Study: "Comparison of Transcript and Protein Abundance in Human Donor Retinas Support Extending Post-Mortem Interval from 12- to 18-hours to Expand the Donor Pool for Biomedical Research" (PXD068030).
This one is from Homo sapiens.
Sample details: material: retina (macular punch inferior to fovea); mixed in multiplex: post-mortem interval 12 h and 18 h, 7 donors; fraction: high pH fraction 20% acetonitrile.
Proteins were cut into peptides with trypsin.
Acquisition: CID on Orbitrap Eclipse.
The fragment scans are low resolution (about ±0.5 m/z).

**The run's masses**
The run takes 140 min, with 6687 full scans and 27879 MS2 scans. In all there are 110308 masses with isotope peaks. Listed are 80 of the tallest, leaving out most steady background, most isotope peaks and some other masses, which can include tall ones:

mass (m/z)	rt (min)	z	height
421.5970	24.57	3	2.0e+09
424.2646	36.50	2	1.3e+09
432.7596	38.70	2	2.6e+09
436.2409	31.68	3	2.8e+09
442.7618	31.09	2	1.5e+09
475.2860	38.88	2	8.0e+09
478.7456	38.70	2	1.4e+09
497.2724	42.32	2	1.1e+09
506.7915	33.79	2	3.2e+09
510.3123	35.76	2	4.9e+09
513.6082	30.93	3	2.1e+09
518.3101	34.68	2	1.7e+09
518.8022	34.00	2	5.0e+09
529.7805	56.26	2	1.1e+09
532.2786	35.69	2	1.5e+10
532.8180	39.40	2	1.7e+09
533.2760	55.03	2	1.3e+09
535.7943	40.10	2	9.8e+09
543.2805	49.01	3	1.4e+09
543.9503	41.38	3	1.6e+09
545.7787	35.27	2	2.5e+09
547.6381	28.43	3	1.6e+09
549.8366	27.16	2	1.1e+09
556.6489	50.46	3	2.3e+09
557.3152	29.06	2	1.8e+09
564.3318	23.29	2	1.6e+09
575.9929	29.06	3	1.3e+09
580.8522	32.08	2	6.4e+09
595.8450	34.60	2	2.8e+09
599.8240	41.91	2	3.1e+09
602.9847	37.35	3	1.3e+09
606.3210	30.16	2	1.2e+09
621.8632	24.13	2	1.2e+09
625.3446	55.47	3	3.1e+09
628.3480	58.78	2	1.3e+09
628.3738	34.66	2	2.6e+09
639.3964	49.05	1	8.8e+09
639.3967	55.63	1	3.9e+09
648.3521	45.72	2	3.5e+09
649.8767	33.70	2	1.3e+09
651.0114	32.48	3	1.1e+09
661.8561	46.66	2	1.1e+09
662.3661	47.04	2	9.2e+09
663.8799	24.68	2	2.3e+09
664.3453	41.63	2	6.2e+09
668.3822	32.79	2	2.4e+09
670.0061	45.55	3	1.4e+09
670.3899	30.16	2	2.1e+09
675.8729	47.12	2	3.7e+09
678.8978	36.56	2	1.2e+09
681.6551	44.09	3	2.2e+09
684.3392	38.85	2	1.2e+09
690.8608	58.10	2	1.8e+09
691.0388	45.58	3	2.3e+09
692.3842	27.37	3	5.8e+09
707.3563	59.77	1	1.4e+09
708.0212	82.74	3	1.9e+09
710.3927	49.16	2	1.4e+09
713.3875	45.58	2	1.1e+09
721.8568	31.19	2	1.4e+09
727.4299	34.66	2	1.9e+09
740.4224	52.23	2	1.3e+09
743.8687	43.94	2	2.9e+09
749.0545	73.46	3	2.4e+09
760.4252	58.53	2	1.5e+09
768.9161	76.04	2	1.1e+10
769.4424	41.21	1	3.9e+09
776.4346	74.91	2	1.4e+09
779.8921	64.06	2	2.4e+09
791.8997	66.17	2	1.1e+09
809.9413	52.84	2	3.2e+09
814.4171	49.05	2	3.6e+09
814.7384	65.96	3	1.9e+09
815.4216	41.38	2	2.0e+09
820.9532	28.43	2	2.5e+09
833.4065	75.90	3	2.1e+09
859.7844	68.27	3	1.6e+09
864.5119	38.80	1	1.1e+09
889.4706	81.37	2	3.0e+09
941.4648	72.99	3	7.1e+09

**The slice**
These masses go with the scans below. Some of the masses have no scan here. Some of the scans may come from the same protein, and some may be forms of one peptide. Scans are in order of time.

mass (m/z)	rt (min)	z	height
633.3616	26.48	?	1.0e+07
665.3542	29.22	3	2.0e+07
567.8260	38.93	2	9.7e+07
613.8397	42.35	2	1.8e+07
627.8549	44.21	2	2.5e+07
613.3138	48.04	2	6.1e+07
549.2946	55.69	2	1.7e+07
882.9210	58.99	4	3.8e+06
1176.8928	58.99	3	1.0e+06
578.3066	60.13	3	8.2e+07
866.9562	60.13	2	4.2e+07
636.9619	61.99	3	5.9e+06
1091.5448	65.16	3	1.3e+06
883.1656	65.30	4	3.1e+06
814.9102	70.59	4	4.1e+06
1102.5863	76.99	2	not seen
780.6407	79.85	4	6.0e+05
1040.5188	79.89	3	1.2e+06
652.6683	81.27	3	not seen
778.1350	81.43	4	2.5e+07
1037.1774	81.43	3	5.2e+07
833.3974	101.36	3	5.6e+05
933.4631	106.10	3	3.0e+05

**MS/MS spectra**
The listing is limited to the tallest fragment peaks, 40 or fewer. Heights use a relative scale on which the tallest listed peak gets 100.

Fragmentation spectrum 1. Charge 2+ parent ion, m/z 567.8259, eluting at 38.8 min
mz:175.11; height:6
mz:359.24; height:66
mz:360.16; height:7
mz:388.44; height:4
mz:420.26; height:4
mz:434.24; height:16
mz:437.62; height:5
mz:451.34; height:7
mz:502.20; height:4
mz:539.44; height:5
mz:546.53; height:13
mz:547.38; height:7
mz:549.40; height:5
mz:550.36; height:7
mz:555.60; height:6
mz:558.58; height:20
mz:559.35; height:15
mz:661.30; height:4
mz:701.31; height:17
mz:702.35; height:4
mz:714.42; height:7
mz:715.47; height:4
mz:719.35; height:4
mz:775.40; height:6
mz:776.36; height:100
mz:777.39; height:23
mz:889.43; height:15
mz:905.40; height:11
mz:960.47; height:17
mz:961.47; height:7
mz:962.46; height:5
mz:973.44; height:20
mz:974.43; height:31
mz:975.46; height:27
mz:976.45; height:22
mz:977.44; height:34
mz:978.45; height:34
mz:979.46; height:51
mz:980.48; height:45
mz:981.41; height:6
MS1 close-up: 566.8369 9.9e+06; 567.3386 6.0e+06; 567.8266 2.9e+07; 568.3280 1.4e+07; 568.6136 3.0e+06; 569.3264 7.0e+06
Likeliest peptide: [TMTpro]-ELNDLAR
Reliability: moderate
Source protein: Ubiquitin-conjugating enzyme E2 D2 (UBE2D2, P62837), if the peptide is right
Fragment assignments:
| m/z | ion |
|---|---|
| 175.11 | y1+ |
| 359.24 | y3+ |
| 360.16 | y3+ iso1 |
| 434.24 | b1+ |
| 558.58 | p-H2O++ |
| 661.30 | b3+ |
| 701.31 | y6+ |
| 702.35 | y6+ iso1 |
| 776.36 | b4+ |
| 777.39 | b4+ iso1 |
| 889.43 | b5+ |
| 960.47 | b6+ |
| 961.47 | b6+ iso1 |

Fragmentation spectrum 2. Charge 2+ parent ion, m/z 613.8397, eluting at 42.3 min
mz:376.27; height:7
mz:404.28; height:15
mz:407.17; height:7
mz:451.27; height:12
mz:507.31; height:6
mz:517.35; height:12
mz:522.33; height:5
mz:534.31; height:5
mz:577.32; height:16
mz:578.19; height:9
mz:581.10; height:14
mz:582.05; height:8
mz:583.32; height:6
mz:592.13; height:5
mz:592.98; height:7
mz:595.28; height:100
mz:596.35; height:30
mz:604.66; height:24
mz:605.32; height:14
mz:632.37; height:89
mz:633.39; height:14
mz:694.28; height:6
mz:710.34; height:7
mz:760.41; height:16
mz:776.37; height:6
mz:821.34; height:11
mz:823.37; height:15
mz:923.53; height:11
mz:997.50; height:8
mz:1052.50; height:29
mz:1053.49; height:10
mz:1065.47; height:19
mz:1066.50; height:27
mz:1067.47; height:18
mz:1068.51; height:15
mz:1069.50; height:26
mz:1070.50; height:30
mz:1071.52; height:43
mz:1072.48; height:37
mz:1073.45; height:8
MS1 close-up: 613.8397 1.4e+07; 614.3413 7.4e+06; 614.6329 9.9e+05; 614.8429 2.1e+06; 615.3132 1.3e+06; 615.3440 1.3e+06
Likeliest peptide: [TMTpro]-VLDQYER
Reliability: very strong
Source protein: Ubiquitin-like modifier-activating enzyme ATG7 (ATG7, O95352)
Fragment assignments:
| m/z | ion |
|---|---|
| 376.27 | a1+ |
| 404.28 | b1+ |
| 517.35 | b2+ |
| 577.32 | y4-H2O+ |
| 595.28 | y4+ |
| 596.35 | y4+ iso1 |
| 604.66 | p-H2O++ |
| 632.37 | b3+ |
| 633.39 | b3+ iso1 |
| 710.34 | y5+ |
| 760.41 | b4+ |
| 823.37 | y6+ |
| 923.53 | b5+ |
| 1052.50 | b6+ |
| 1053.49 | b6+ iso1 |

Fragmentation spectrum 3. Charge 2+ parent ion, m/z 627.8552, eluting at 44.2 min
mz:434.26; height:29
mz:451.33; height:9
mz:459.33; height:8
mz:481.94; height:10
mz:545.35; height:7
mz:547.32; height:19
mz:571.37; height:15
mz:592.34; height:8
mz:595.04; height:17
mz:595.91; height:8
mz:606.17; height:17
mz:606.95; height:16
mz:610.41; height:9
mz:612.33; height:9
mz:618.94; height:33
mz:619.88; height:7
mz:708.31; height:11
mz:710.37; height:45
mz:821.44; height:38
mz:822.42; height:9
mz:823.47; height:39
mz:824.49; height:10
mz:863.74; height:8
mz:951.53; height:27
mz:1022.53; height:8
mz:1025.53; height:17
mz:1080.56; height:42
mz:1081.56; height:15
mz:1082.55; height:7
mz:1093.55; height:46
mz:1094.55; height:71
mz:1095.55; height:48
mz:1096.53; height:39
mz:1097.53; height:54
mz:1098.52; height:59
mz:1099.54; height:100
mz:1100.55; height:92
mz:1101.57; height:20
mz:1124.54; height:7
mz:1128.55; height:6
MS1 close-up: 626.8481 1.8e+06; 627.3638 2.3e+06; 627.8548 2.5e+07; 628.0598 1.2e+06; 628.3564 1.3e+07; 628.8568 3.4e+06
Likeliest peptide: [TMTpro]-ELYLQER
Reliability: very strong
Source protein: Isoform 2 of 1-phosphatidylinositol 4,5-bisphosphate phosphodiesterase delta-1 (PLCD1, P51178-2)
Fragment assignments:
| m/z | ion |
|---|---|
| 434.26 | b1+ |
| 545.35 | y4+ |
| 547.32 | b2+ |
| 618.94 | p-H2O++ |
| 708.31 | y5+ |
| 710.37 | b3+ |
| 821.44 | y6+ |
| 822.42 | y6+ iso1 |
| 823.47 | b4+ |
| 824.49 | b4+ iso1 |
| 951.53 | b5+ |
| 1080.56 | b6+ |
| 1081.56 | b6+ iso1 |

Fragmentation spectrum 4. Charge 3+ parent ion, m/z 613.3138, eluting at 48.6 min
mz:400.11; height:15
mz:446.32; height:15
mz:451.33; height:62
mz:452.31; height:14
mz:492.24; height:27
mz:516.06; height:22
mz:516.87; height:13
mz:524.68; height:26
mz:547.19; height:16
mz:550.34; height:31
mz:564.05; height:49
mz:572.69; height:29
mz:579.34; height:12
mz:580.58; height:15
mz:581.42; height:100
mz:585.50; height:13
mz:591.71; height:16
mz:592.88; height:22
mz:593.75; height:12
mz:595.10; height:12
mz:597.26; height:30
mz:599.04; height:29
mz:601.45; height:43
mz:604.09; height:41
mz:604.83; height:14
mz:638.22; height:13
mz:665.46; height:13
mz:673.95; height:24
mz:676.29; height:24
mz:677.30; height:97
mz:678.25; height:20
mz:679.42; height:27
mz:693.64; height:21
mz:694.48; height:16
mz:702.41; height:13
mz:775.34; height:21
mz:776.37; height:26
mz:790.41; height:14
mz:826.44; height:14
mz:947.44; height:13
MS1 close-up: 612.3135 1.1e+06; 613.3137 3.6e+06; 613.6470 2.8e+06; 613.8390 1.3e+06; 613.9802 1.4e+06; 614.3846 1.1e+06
Likeliest peptide: [TMTpro]-M[Oxidation]GPGIDR[Deamidated]LGGAGMER
Reliability: moderate
Other contenders: [TMTpro]-MGP[Oxidation]GIDR[Deamidated]LGGAGMER, very weak
The fragments leave the site open.
Source protein: Heterogeneous nuclear ribonucleoprotein M (HNRNPM, P52272)
Fragment assignments, assuming the first:
| m/z | ion |
|---|---|
| 492.24 | y4+ |
| 524.68 | b7++ |
| 581.42 | b8++ |
| 638.22 | b10++ |
| 673.95 | b11++ |
| 677.30 | y7+ |
| 678.25 | y7+ iso1 |
| 702.41 | b12++ |
| 776.37 | b5+ |
| 790.41 | y8+ |
| 947.44 | y9+ |

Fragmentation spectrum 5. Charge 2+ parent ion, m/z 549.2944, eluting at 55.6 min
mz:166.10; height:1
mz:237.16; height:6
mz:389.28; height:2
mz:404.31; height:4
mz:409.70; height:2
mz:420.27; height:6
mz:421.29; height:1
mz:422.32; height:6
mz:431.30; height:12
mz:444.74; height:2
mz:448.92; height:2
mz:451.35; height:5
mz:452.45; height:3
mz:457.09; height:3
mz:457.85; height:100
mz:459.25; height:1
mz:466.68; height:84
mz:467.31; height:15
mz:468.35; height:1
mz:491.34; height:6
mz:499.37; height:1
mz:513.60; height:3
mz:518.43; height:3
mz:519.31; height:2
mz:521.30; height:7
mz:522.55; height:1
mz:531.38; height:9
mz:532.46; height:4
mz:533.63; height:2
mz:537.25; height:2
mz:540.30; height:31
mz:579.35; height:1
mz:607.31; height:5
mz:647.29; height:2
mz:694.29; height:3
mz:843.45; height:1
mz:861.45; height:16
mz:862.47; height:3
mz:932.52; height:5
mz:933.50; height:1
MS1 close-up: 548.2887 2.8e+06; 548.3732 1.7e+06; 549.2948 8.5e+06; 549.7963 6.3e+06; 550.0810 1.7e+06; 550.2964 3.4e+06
Likeliest peptide: [TMTpro]-VSPDGTAF
Reliability: very strong
Source protein: Guanine nucleotide-binding protein subunit beta-5 (GNB5, O14775)
Fragment assignments:
| m/z | ion |
|---|---|
| 166.10 | y1+ |
| 237.16 | y2+ |
| 404.31 | b1+ |
| 491.34 | b2+ |
| 540.30 | p-H2O++ |
| 607.31 | y6+ |
| 694.29 | y7+ |
| 843.45 | b6-H2O+ |
| 861.45 | b6+ |
| 862.47 | b6+ iso1 |
| 932.52 | b7+ |
| 933.50 | b7+ iso1 |

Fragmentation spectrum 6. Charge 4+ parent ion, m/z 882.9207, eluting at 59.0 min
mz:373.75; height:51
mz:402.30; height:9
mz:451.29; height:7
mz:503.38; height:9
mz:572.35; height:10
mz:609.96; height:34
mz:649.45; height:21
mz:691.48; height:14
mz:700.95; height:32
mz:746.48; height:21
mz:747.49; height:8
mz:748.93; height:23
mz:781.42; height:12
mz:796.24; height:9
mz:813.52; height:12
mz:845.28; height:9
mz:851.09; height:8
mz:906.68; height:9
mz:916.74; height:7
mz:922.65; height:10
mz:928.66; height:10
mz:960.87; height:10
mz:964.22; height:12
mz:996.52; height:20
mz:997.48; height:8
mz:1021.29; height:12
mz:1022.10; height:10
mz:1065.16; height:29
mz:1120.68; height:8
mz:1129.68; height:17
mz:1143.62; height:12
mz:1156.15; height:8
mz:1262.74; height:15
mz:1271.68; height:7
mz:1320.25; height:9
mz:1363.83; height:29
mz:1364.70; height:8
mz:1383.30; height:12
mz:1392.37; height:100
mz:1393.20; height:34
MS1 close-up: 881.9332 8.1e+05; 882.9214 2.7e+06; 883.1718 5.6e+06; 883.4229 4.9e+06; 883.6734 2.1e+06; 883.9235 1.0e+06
Likeliest peptide: [TMTpro]-VVDYSQFQESDDADEDYGRDSGPPTK[TMTpro]
Reliability: very strong
Source protein: Nuclear ubiquitous casein and cyclin-dependent kinase substrate 1 (NUCKS1, Q9H1E3)
Fragment assignments:
| m/z | ion |
|---|---|
| 373.75 | y4++ |
| 402.30 | y5++ |
| 451.29 | y1+ |
| 503.38 | b2+ |
| 572.35 | b7++ or y8-H2O++ |
| 609.96 | y9++ |
| 649.45 | y3+ |
| 691.48 | y10++ |
| 700.95 | b9++ |
| 746.48 | y4+ |
| 747.49 | y4+ iso1 |
| 748.93 | y11++ |
| 781.42 | b4+ |
| 796.24 | y19+++ |
| 813.52 | y12++ |
| 845.28 | y20+++ |
| 906.68 | y14++ |
| 916.74 | y22+++ |
| 964.22 | y15++ |
| 996.52 | b6+ |
| 997.48 | b6+ iso1 |
| 1021.29 | y16++ |
| 1065.16 | y17++ |
| 1120.68 | y18-H2O++ |
| 1129.68 | y18++ |
| 1143.62 | b7+ |
| 1156.15 | b17++ |
| 1262.74 | b19++ |
| 1271.68 | b8+ |
| 1320.25 | b20++ |
| 1363.83 | b21++ |
| 1383.30 | b22-H2O++ |
| 1392.37 | b22++ |

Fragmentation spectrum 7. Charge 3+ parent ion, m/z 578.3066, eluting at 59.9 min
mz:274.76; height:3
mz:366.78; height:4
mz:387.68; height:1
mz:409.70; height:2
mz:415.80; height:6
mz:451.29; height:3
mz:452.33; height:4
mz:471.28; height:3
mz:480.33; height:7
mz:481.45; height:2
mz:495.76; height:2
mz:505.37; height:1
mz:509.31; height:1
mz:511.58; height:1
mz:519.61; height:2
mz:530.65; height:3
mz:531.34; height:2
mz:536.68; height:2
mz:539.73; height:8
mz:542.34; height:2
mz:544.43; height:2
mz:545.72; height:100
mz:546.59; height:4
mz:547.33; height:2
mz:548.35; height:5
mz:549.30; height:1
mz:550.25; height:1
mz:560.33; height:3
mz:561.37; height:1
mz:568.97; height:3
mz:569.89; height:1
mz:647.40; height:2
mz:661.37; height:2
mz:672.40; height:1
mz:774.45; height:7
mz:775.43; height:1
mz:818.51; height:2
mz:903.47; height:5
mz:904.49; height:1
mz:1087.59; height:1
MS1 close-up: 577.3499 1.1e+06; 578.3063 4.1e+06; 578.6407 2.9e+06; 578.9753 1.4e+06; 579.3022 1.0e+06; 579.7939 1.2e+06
Likeliest peptide: [TMTpro]-AGDLLEDS[Phospho]PK[TMTpro]
Reliability: strong
Source protein: Hepatoma-derived growth factor (HDGF, P51858)
Fragment assignments:
| m/z | ion |
|---|---|
| 366.78 | y4-H3PO4++ |
| 415.80 | y4++ |
| 451.29 | y1+ |
| 452.33 | b6++ |
| 471.28 | y5-H2O++ |
| 480.33 | y5++ |
| 545.72 | p-H3PO4+++ |
| 661.37 | b4+ |
| 774.45 | b5+ |
| 775.43 | b5+ iso1 |
| 903.47 | b6+ |
| 904.49 | b6+ iso1 |

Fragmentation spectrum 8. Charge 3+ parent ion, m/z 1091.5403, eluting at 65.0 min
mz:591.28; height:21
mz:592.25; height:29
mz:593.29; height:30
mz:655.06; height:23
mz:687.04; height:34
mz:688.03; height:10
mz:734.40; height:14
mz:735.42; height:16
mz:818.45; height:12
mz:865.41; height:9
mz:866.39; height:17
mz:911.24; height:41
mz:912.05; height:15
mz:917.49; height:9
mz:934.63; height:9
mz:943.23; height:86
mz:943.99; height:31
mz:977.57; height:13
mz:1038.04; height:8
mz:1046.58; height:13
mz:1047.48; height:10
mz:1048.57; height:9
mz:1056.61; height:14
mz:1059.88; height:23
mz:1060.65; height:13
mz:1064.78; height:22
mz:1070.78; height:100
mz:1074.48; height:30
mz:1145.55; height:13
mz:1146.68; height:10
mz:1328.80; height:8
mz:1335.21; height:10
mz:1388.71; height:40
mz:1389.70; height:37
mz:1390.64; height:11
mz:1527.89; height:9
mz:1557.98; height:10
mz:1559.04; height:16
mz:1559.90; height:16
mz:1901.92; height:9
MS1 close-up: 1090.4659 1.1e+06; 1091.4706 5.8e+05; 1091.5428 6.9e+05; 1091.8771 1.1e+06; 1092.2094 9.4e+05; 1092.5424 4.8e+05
Likeliest peptide: [TMTpro]-ELAAEVEVQDGPNEDGEMFM[Oxidation]RPGK[TMTpro]
Reliability: weak
Other contenders: [TMTpro]-ELAAEVEVQDGPNEDGEM[Oxidation]FMRPGK[TMTpro], very weak
The fragments leave the site open.
Source protein: Cytochrome c1, heme protein, mitochondrial (CYC1, P08574)
Fragment assignments, assuming the first:
| m/z | ion |
|---|---|
| 687.04 | y9++ |
| 818.45 | b5+ |
| 866.39 | y12++ |
| 917.49 | b6+ |
| 943.23 | y14++ |
| 1046.58 | b7+ |
| 1047.48 | b7+ iso1 |
| 1064.78 | y16++ |
| 1145.55 | b8+ |
| 1146.68 | b8+ iso1 |
| 1388.71 | b10+ |
| 1389.70 | b10+ iso1 |

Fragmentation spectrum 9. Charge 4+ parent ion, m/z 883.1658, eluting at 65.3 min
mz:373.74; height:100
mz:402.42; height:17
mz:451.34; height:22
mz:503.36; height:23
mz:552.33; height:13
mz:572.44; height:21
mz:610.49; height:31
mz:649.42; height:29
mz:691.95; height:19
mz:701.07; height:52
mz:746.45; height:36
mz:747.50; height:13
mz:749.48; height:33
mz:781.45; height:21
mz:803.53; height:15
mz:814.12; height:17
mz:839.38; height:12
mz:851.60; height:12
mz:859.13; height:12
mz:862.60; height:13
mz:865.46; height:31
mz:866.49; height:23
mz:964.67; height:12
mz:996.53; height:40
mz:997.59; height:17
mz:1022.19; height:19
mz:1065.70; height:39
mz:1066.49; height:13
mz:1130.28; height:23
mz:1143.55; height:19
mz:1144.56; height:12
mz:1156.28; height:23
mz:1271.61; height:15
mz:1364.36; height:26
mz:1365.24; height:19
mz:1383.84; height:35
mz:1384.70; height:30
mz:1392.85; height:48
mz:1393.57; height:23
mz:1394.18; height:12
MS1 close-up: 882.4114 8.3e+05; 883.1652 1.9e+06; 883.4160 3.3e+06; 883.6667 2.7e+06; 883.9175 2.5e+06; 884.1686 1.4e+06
Likeliest peptide: [TMTpro]-VVDYSQFQESDDADEDYGR[Deamidated]DSGPPTK[TMTpro]
Reliability: very weak
Source protein: Nuclear ubiquitous casein and cyclin-dependent kinase substrate 1 (NUCKS1, Q9H1E3), if the peptide is right
Fragment assignments:
| m/z | ion |
|---|---|
| 373.74 | y4++ |
| 402.42 | y5++ |
| 451.34 | y1+ |
| 503.36 | b2+ |
| 552.33 | y2+ |
| 572.44 | b7++ |
| 610.49 | y9++ |
| 649.42 | y3+ |
| 691.95 | y10++ |
| 701.07 | b9++ |
| 746.45 | y4+ |
| 747.50 | y4+ iso1 |
| 749.48 | y11++ |
| 781.45 | b4+ |
| 803.53 | y5+ |
| 814.12 | y12++ |
| 862.60 | y13-H2O++ |
| 964.67 | y15++ |
| 996.53 | b6+ |
| 997.59 | b6+ iso1 |
| 1022.19 | y16++ |
| 1065.70 | y17++ |
| 1130.28 | y18++ |
| 1143.55 | b7+ |
| 1144.56 | b7+ iso1 |
| 1156.28 | b17++ |
| 1271.61 | b8+ |
| 1364.36 | b21++ |
| 1392.85 | b22++ |

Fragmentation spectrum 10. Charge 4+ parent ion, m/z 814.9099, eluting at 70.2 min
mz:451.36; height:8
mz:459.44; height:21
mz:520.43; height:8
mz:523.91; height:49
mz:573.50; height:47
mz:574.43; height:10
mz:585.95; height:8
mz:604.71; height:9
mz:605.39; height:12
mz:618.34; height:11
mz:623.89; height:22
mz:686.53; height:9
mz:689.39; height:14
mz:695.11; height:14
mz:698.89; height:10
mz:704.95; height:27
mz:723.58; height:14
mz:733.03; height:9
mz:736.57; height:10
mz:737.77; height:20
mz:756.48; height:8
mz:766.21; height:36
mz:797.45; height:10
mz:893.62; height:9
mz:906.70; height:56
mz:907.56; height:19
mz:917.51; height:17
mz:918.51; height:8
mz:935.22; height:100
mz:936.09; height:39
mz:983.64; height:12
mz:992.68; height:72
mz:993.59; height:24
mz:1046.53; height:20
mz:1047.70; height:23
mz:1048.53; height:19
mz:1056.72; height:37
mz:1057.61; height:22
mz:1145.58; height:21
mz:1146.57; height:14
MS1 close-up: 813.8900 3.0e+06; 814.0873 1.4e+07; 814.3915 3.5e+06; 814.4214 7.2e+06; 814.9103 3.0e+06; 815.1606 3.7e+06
Likeliest peptide: [TMTpro]-ELAAEVEVQDGPNEDGEMFMRPGK[TMTpro]
Reliability: very strong
Source protein: Cytochrome c1, heme protein, mitochondrial (CYC1, P08574)
Fragment assignments:
| m/z | ion |
|---|---|
| 451.36 | y1+ |
| 520.43 | y6++ |
| 523.91 | b7++ |
| 573.50 | b8++ |
| 585.95 | y7++ |
| 604.71 | y13+++ |
| 605.39 | y3+ |
| 618.34 | b3+ |
| 623.89 | y14+++ |
| 689.39 | b4+ |
| 704.95 | y16+++ |
| 736.57 | y10++ |
| 737.77 | y17+++ |
| 893.62 | b14++ |
| 906.70 | y13++ |
| 917.51 | b6+ |
| 918.51 | b6+ iso1 |
| 935.22 | y14++ |
| 983.64 | y15-H2O++ |
| 992.68 | y15++ |
| 1046.53 | b7+ |
| 1056.72 | y16++ |
| 1145.58 | b8+ |
| 1146.57 | b8+ iso1 |

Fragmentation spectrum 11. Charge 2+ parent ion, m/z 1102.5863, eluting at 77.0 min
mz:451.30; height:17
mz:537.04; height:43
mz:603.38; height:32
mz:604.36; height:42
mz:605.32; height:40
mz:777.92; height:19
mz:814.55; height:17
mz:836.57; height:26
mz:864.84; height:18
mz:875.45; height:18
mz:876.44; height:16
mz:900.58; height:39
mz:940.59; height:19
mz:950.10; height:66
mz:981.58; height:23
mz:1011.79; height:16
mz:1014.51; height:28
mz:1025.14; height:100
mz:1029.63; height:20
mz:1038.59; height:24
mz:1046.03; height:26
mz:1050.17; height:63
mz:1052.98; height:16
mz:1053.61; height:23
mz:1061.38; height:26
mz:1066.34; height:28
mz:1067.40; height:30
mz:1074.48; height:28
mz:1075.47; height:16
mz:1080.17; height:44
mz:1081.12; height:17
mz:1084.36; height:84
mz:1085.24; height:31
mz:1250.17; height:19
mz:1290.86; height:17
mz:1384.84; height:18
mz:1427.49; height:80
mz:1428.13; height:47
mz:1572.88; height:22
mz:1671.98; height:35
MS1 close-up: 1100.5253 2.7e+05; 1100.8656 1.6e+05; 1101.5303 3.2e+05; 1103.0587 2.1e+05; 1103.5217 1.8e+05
Likeliest peptide: [TMTpro]-LAPITSDPTEATAVGAVEAS
Reliability: weak
Source protein: Pyruvate kinase PKM (PKM, P14618), if the peptide is right
Fragment assignments:
| m/z | ion |
|---|---|
| 875.45 | y10+ |
| 1572.88 | b13+ |
| 1671.98 | b14+ |

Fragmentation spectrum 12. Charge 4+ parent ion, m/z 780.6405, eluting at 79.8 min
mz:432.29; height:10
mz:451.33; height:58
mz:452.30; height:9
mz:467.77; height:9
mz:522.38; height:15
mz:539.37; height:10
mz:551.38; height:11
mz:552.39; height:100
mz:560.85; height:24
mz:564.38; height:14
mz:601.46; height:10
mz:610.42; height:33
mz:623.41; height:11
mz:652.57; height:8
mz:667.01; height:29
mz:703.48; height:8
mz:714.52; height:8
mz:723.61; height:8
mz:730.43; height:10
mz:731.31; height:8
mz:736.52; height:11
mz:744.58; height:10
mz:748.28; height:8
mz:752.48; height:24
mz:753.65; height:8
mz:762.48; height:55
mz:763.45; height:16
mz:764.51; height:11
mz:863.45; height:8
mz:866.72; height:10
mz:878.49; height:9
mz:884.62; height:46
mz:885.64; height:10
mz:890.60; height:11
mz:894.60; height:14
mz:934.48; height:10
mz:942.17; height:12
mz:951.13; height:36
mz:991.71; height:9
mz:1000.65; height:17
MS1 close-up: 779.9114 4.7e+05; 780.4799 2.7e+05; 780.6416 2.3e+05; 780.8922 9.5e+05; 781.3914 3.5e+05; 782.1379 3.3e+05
Likeliest peptide: [TMTpro]-AEGSDVAN[Deamidated]AVLDGADC[Carbamidomethyl]IM[Oxidation]LSGETAK[TMTpro]
Reliability: strong
Source protein: Pyruvate kinase PKM (PKM, P14618)
Fragment assignments:
| m/z | ion |
|---|---|
| 451.33 | y1+ |
| 452.30 | y1+ iso1 |
| 522.38 | y2+ |
| 610.42 | b10++ |
| 623.41 | y3+ |
| 752.48 | y4+ |
| 753.65 | y4+ iso1 |
| 863.45 | b6+ |
| 878.49 | y6-H2O+ |
| 894.60 | y14++ |
| 934.48 | b7+ |
| 951.13 | y15++ |
| 1000.65 | y16++ |

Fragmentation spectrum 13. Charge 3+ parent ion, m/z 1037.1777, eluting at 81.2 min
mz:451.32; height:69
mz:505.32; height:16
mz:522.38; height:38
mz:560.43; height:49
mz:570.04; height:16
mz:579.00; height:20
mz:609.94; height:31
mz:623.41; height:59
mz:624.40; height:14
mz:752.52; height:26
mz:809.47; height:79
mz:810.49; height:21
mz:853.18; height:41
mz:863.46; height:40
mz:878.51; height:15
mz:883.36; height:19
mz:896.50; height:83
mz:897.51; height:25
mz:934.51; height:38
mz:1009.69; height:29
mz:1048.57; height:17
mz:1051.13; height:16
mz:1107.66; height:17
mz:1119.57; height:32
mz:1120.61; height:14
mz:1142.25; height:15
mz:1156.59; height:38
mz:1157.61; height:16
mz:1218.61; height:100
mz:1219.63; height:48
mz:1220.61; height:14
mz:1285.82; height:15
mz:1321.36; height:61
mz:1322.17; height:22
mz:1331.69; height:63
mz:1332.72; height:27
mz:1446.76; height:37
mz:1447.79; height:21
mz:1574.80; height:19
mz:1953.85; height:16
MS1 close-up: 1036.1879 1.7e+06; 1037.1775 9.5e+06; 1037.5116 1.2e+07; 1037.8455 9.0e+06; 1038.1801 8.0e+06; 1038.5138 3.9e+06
Against scan 12, this peptide measures about 10.02 Da lighter. Recurring here: scan 12's b6+, b7+, b10++, y1+, y2+ and y3+.
Likeliest peptide: [TMTpro]-AEGSDVANAVLDGADC[Trioxidation]IM[Oxidation]LSGETAK[TMTpro]
Reliability: strong
Source protein: Pyruvate kinase PKM (PKM, P14618)
Fragment assignments:
| m/z | ion |
|---|---|
| 451.32 | y1+ |
| 522.38 | y2+ |
| 560.43 | b9++ |
| 579.00 | y8++ |
| 609.94 | b10++ |
| 623.41 | y3+ |
| 624.40 | y3+ iso1 |
| 752.52 | y4+ or b13++ |
| 809.47 | y5+ |
| 810.49 | y5+ iso1 |
| 863.46 | b6+ |
| 878.51 | y6-H2O+ |
| 896.50 | y6+ |
| 897.51 | y6+ iso1 |
| 934.51 | b7+ |
| 1009.69 | y7+ |
| 1048.57 | b8+ |
| 1051.13 | b18++ |
| 1107.66 | b19++ |
| 1119.57 | b9+ |
| 1120.61 | b9+ iso1 |
| 1142.25 | b20-H2O++ |
| 1156.59 | y8+ |
| 1157.61 | y8+ iso1 |
| 1218.61 | b10+ |
| 1219.63 | b10+ iso1 |
| 1285.82 | b23-H2O++ |
| 1321.36 | b24-H2O++ |
| 1331.69 | b11+ |
| 1332.72 | b11+ iso1 |
| 1446.76 | b12+ |
| 1447.79 | b12+ iso1 |
| 1574.80 | b14+ |
| 1953.85 | b17+ |

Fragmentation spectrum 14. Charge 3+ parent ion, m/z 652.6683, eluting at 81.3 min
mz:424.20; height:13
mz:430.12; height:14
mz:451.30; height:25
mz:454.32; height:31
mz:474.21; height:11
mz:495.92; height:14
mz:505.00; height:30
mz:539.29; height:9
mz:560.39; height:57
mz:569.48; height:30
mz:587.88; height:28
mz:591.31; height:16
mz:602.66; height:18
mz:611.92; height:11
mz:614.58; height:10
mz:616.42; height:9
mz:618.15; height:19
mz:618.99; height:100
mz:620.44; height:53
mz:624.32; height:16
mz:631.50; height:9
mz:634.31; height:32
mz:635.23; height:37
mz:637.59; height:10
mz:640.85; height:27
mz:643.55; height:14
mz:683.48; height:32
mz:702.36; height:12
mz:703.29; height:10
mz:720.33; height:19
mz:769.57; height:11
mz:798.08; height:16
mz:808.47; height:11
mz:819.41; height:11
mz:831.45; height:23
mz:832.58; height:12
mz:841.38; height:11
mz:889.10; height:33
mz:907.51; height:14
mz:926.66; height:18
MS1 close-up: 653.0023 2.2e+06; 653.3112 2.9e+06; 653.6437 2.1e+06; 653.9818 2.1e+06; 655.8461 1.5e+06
Likeliest peptide: [TMTpro]-GADFLVTEVENGGSLGS
Reliability: strong
Source protein: Pyruvate kinase PKM (PKM, P14618)
Fragment assignments:
| m/z | ion |
|---|---|
| 560.39 | b8-H2O++ |
| 569.48 | b8++ |
| 591.31 | y7+ |
| 618.99 | b9++ |
| 683.48 | b10++ |
| 720.33 | y8+ |
| 808.47 | b5+ |
| 819.41 | y9+ |
| 907.51 | b6+ |

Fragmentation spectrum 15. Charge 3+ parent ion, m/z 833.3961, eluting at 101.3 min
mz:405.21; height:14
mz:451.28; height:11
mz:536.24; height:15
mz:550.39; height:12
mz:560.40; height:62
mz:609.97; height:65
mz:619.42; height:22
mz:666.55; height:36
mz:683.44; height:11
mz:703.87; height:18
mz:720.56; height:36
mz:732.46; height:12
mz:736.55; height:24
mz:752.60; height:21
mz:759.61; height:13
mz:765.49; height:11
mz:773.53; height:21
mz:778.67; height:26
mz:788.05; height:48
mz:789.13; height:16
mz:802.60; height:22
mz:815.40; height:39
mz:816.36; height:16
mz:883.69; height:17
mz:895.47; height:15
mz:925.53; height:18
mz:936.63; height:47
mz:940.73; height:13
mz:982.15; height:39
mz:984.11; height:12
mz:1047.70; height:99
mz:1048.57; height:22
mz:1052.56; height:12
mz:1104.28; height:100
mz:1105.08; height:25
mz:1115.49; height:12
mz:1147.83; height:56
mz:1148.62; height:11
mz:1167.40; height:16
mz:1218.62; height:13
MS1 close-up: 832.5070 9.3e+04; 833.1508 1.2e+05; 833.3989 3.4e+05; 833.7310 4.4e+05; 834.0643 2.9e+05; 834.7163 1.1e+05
Relative to scan 13, the neutral mass is about 611.34 Da lighter. The peaks in common include scan 13's b9++, b10+ and b10++.
Likeliest peptide: [TMTpro]-AEGSDVANAVLDGADC[Carbamidomethyl]IMLSGE
Reliability: strong
Source protein: Pyruvate kinase PKM (PKM, P14618)
Fragment assignments:
| m/z | ion |
|---|---|
| 405.21 | y4+ |
| 536.24 | y5+ |
| 560.40 | b9++ |
| 609.97 | b10++ |
| 666.55 | b11++ |
| 752.60 | b13++ |
| 788.05 | b14++ |
| 925.53 | b16++ |
| 982.15 | b17++ |
| 1047.70 | b18++ |
| 1052.56 | y10+ |
| 1104.28 | b19++ |
| 1147.83 | b20++ |
| 1167.40 | y11+ |
| 1218.62 | b10+ |

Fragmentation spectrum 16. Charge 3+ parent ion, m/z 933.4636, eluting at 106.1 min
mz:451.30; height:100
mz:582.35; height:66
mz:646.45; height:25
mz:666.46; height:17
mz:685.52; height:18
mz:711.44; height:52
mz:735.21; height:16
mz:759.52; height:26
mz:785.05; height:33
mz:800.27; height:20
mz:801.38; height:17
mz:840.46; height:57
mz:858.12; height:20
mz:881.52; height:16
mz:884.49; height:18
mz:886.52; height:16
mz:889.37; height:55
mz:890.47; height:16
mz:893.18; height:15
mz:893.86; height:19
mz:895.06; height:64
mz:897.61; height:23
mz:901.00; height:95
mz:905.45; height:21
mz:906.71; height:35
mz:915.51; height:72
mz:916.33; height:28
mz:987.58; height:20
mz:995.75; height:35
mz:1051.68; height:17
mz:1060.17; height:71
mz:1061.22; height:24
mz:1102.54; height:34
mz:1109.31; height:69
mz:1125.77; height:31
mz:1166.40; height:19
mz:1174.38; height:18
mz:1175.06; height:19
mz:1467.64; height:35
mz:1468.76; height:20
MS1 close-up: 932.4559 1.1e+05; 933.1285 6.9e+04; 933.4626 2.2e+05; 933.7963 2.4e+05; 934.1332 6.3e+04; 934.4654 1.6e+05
Likeliest peptide: [TMTpro]-ELVLSS[Phospho]PEDLTQDFEEMK[TMTpro]
Reliability: moderate
Other contenders: [TMTpro]-ELVLS[Phospho]SPEDLTQDFEEMK[TMTpro], very weak
The fragments leave the site open.
Source protein: Microtubule-associated protein 1A (MAP1A, P78559)
Fragment assignments, assuming the first:
| m/z | ion |
|---|---|
| 451.30 | y1+ |
| 582.35 | y2+ |
| 646.45 | b3+ |
| 666.46 | y8++ |
| 685.52 | b10-H3PO4++ |
| 711.44 | y3+ |
| 759.52 | b4+ |
| 785.05 | b11++ |
| 800.27 | b12-H3PO4++ |
| 840.46 | y4+ |
| 884.49 | y12-H2O++ |
| 893.86 | y12++ |
| 897.61 | b13-H2O++ |
| 901.00 | p-H3PO4+++ |
| 906.71 | b13++ |
| 915.51 | b6-H3PO4+ |
| 916.33 | b6-H3PO4+ iso1 |
| 987.58 | y5+ |
| 995.75 | b15-H3PO4++ |
| 1060.17 | b16-H3PO4++ |
| 1102.54 | y6+ |
| 1109.31 | b16++ |
| 1125.77 | b17-H3PO4++ |
| 1467.64 | b10+ |
| 1468.76 | b10+ iso1 |

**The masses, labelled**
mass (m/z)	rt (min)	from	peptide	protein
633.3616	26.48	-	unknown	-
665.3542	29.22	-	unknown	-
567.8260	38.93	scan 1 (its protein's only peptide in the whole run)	[TMTpro]-ELNDLAR (uncertain)	UBE2D2, if the peptide is right (rests on one peptide)
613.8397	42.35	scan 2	[TMTpro]-VLDQYER	ATG7
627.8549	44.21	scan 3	[TMTpro]-ELYLQER	PLCD1
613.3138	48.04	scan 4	[TMTpro]-M[Oxidation]GPGIDR[Deamidated]LGGAGMER (site uncertain)	HNRNPM
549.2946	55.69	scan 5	[TMTpro]-VSPDGTAF	GNB5
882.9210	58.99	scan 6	[TMTpro]-VVDYSQFQESDDADEDYGRDSGPPTK[TMTpro]	NUCKS1
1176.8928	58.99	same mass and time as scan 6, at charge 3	[TMTpro]-VVDYSQFQESDDADEDYGRDSGPPTK[TMTpro]	NUCKS1
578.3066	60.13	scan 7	[TMTpro]-AGDLLEDS[Phospho]PK[TMTpro]	HDGF
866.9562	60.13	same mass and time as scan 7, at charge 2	[TMTpro]-AGDLLEDS[Phospho]PK[TMTpro]	HDGF
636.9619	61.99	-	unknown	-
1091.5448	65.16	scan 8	[TMTpro]-ELAAEVEVQDGPNEDGEMFM[Oxidation]RPGK[TMTpro] (site uncertain)	CYC1
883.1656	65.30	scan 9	[TMTpro]-VVDYSQFQESDDADEDYGR[Deamidated]DSGPPTK[TMTpro] (only a guess)	NUCKS1, if the peptide is right
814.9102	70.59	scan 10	[TMTpro]-ELAAEVEVQDGPNEDGEMFMRPGK[TMTpro]	CYC1
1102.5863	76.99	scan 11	[TMTpro]-LAPITSDPTEATAVGAVEAS (uncertain)	PKM, if the peptide is right
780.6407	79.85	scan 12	[TMTpro]-AEGSDVAN[Deamidated]AVLDGADC[Carbamidomethyl]IM[Oxidation]LSGETAK[TMTpro]	PKM
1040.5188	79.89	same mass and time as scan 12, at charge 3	[TMTpro]-AEGSDVAN[Deamidated]AVLDGADC[Carbamidomethyl]IM[Oxidation]LSGETAK[TMTpro]	PKM
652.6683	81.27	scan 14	[TMTpro]-GADFLVTEVENGGSLGS	PKM
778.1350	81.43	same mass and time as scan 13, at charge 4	[TMTpro]-AEGSDVANAVLDGADC[Trioxidation]IM[Oxidation]LSGETAK[TMTpro]	PKM
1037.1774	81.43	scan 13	[TMTpro]-AEGSDVANAVLDGADC[Trioxidation]IM[Oxidation]LSGETAK[TMTpro]	PKM
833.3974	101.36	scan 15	[TMTpro]-AEGSDVANAVLDGADC[Carbamidomethyl]IMLSGE	PKM
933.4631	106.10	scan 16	[TMTpro]-ELVLSS[Phospho]PEDLTQDFEEMK[TMTpro] (site uncertain)	MAP1A

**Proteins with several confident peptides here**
- Scans 12, 13, 14 and 15: 3 peptides of Pyruvate kinase PKM (PKM, P14618). These scans cover residues 189-205 and 343-367 of its 531 residues. Scan 11 may belong here too.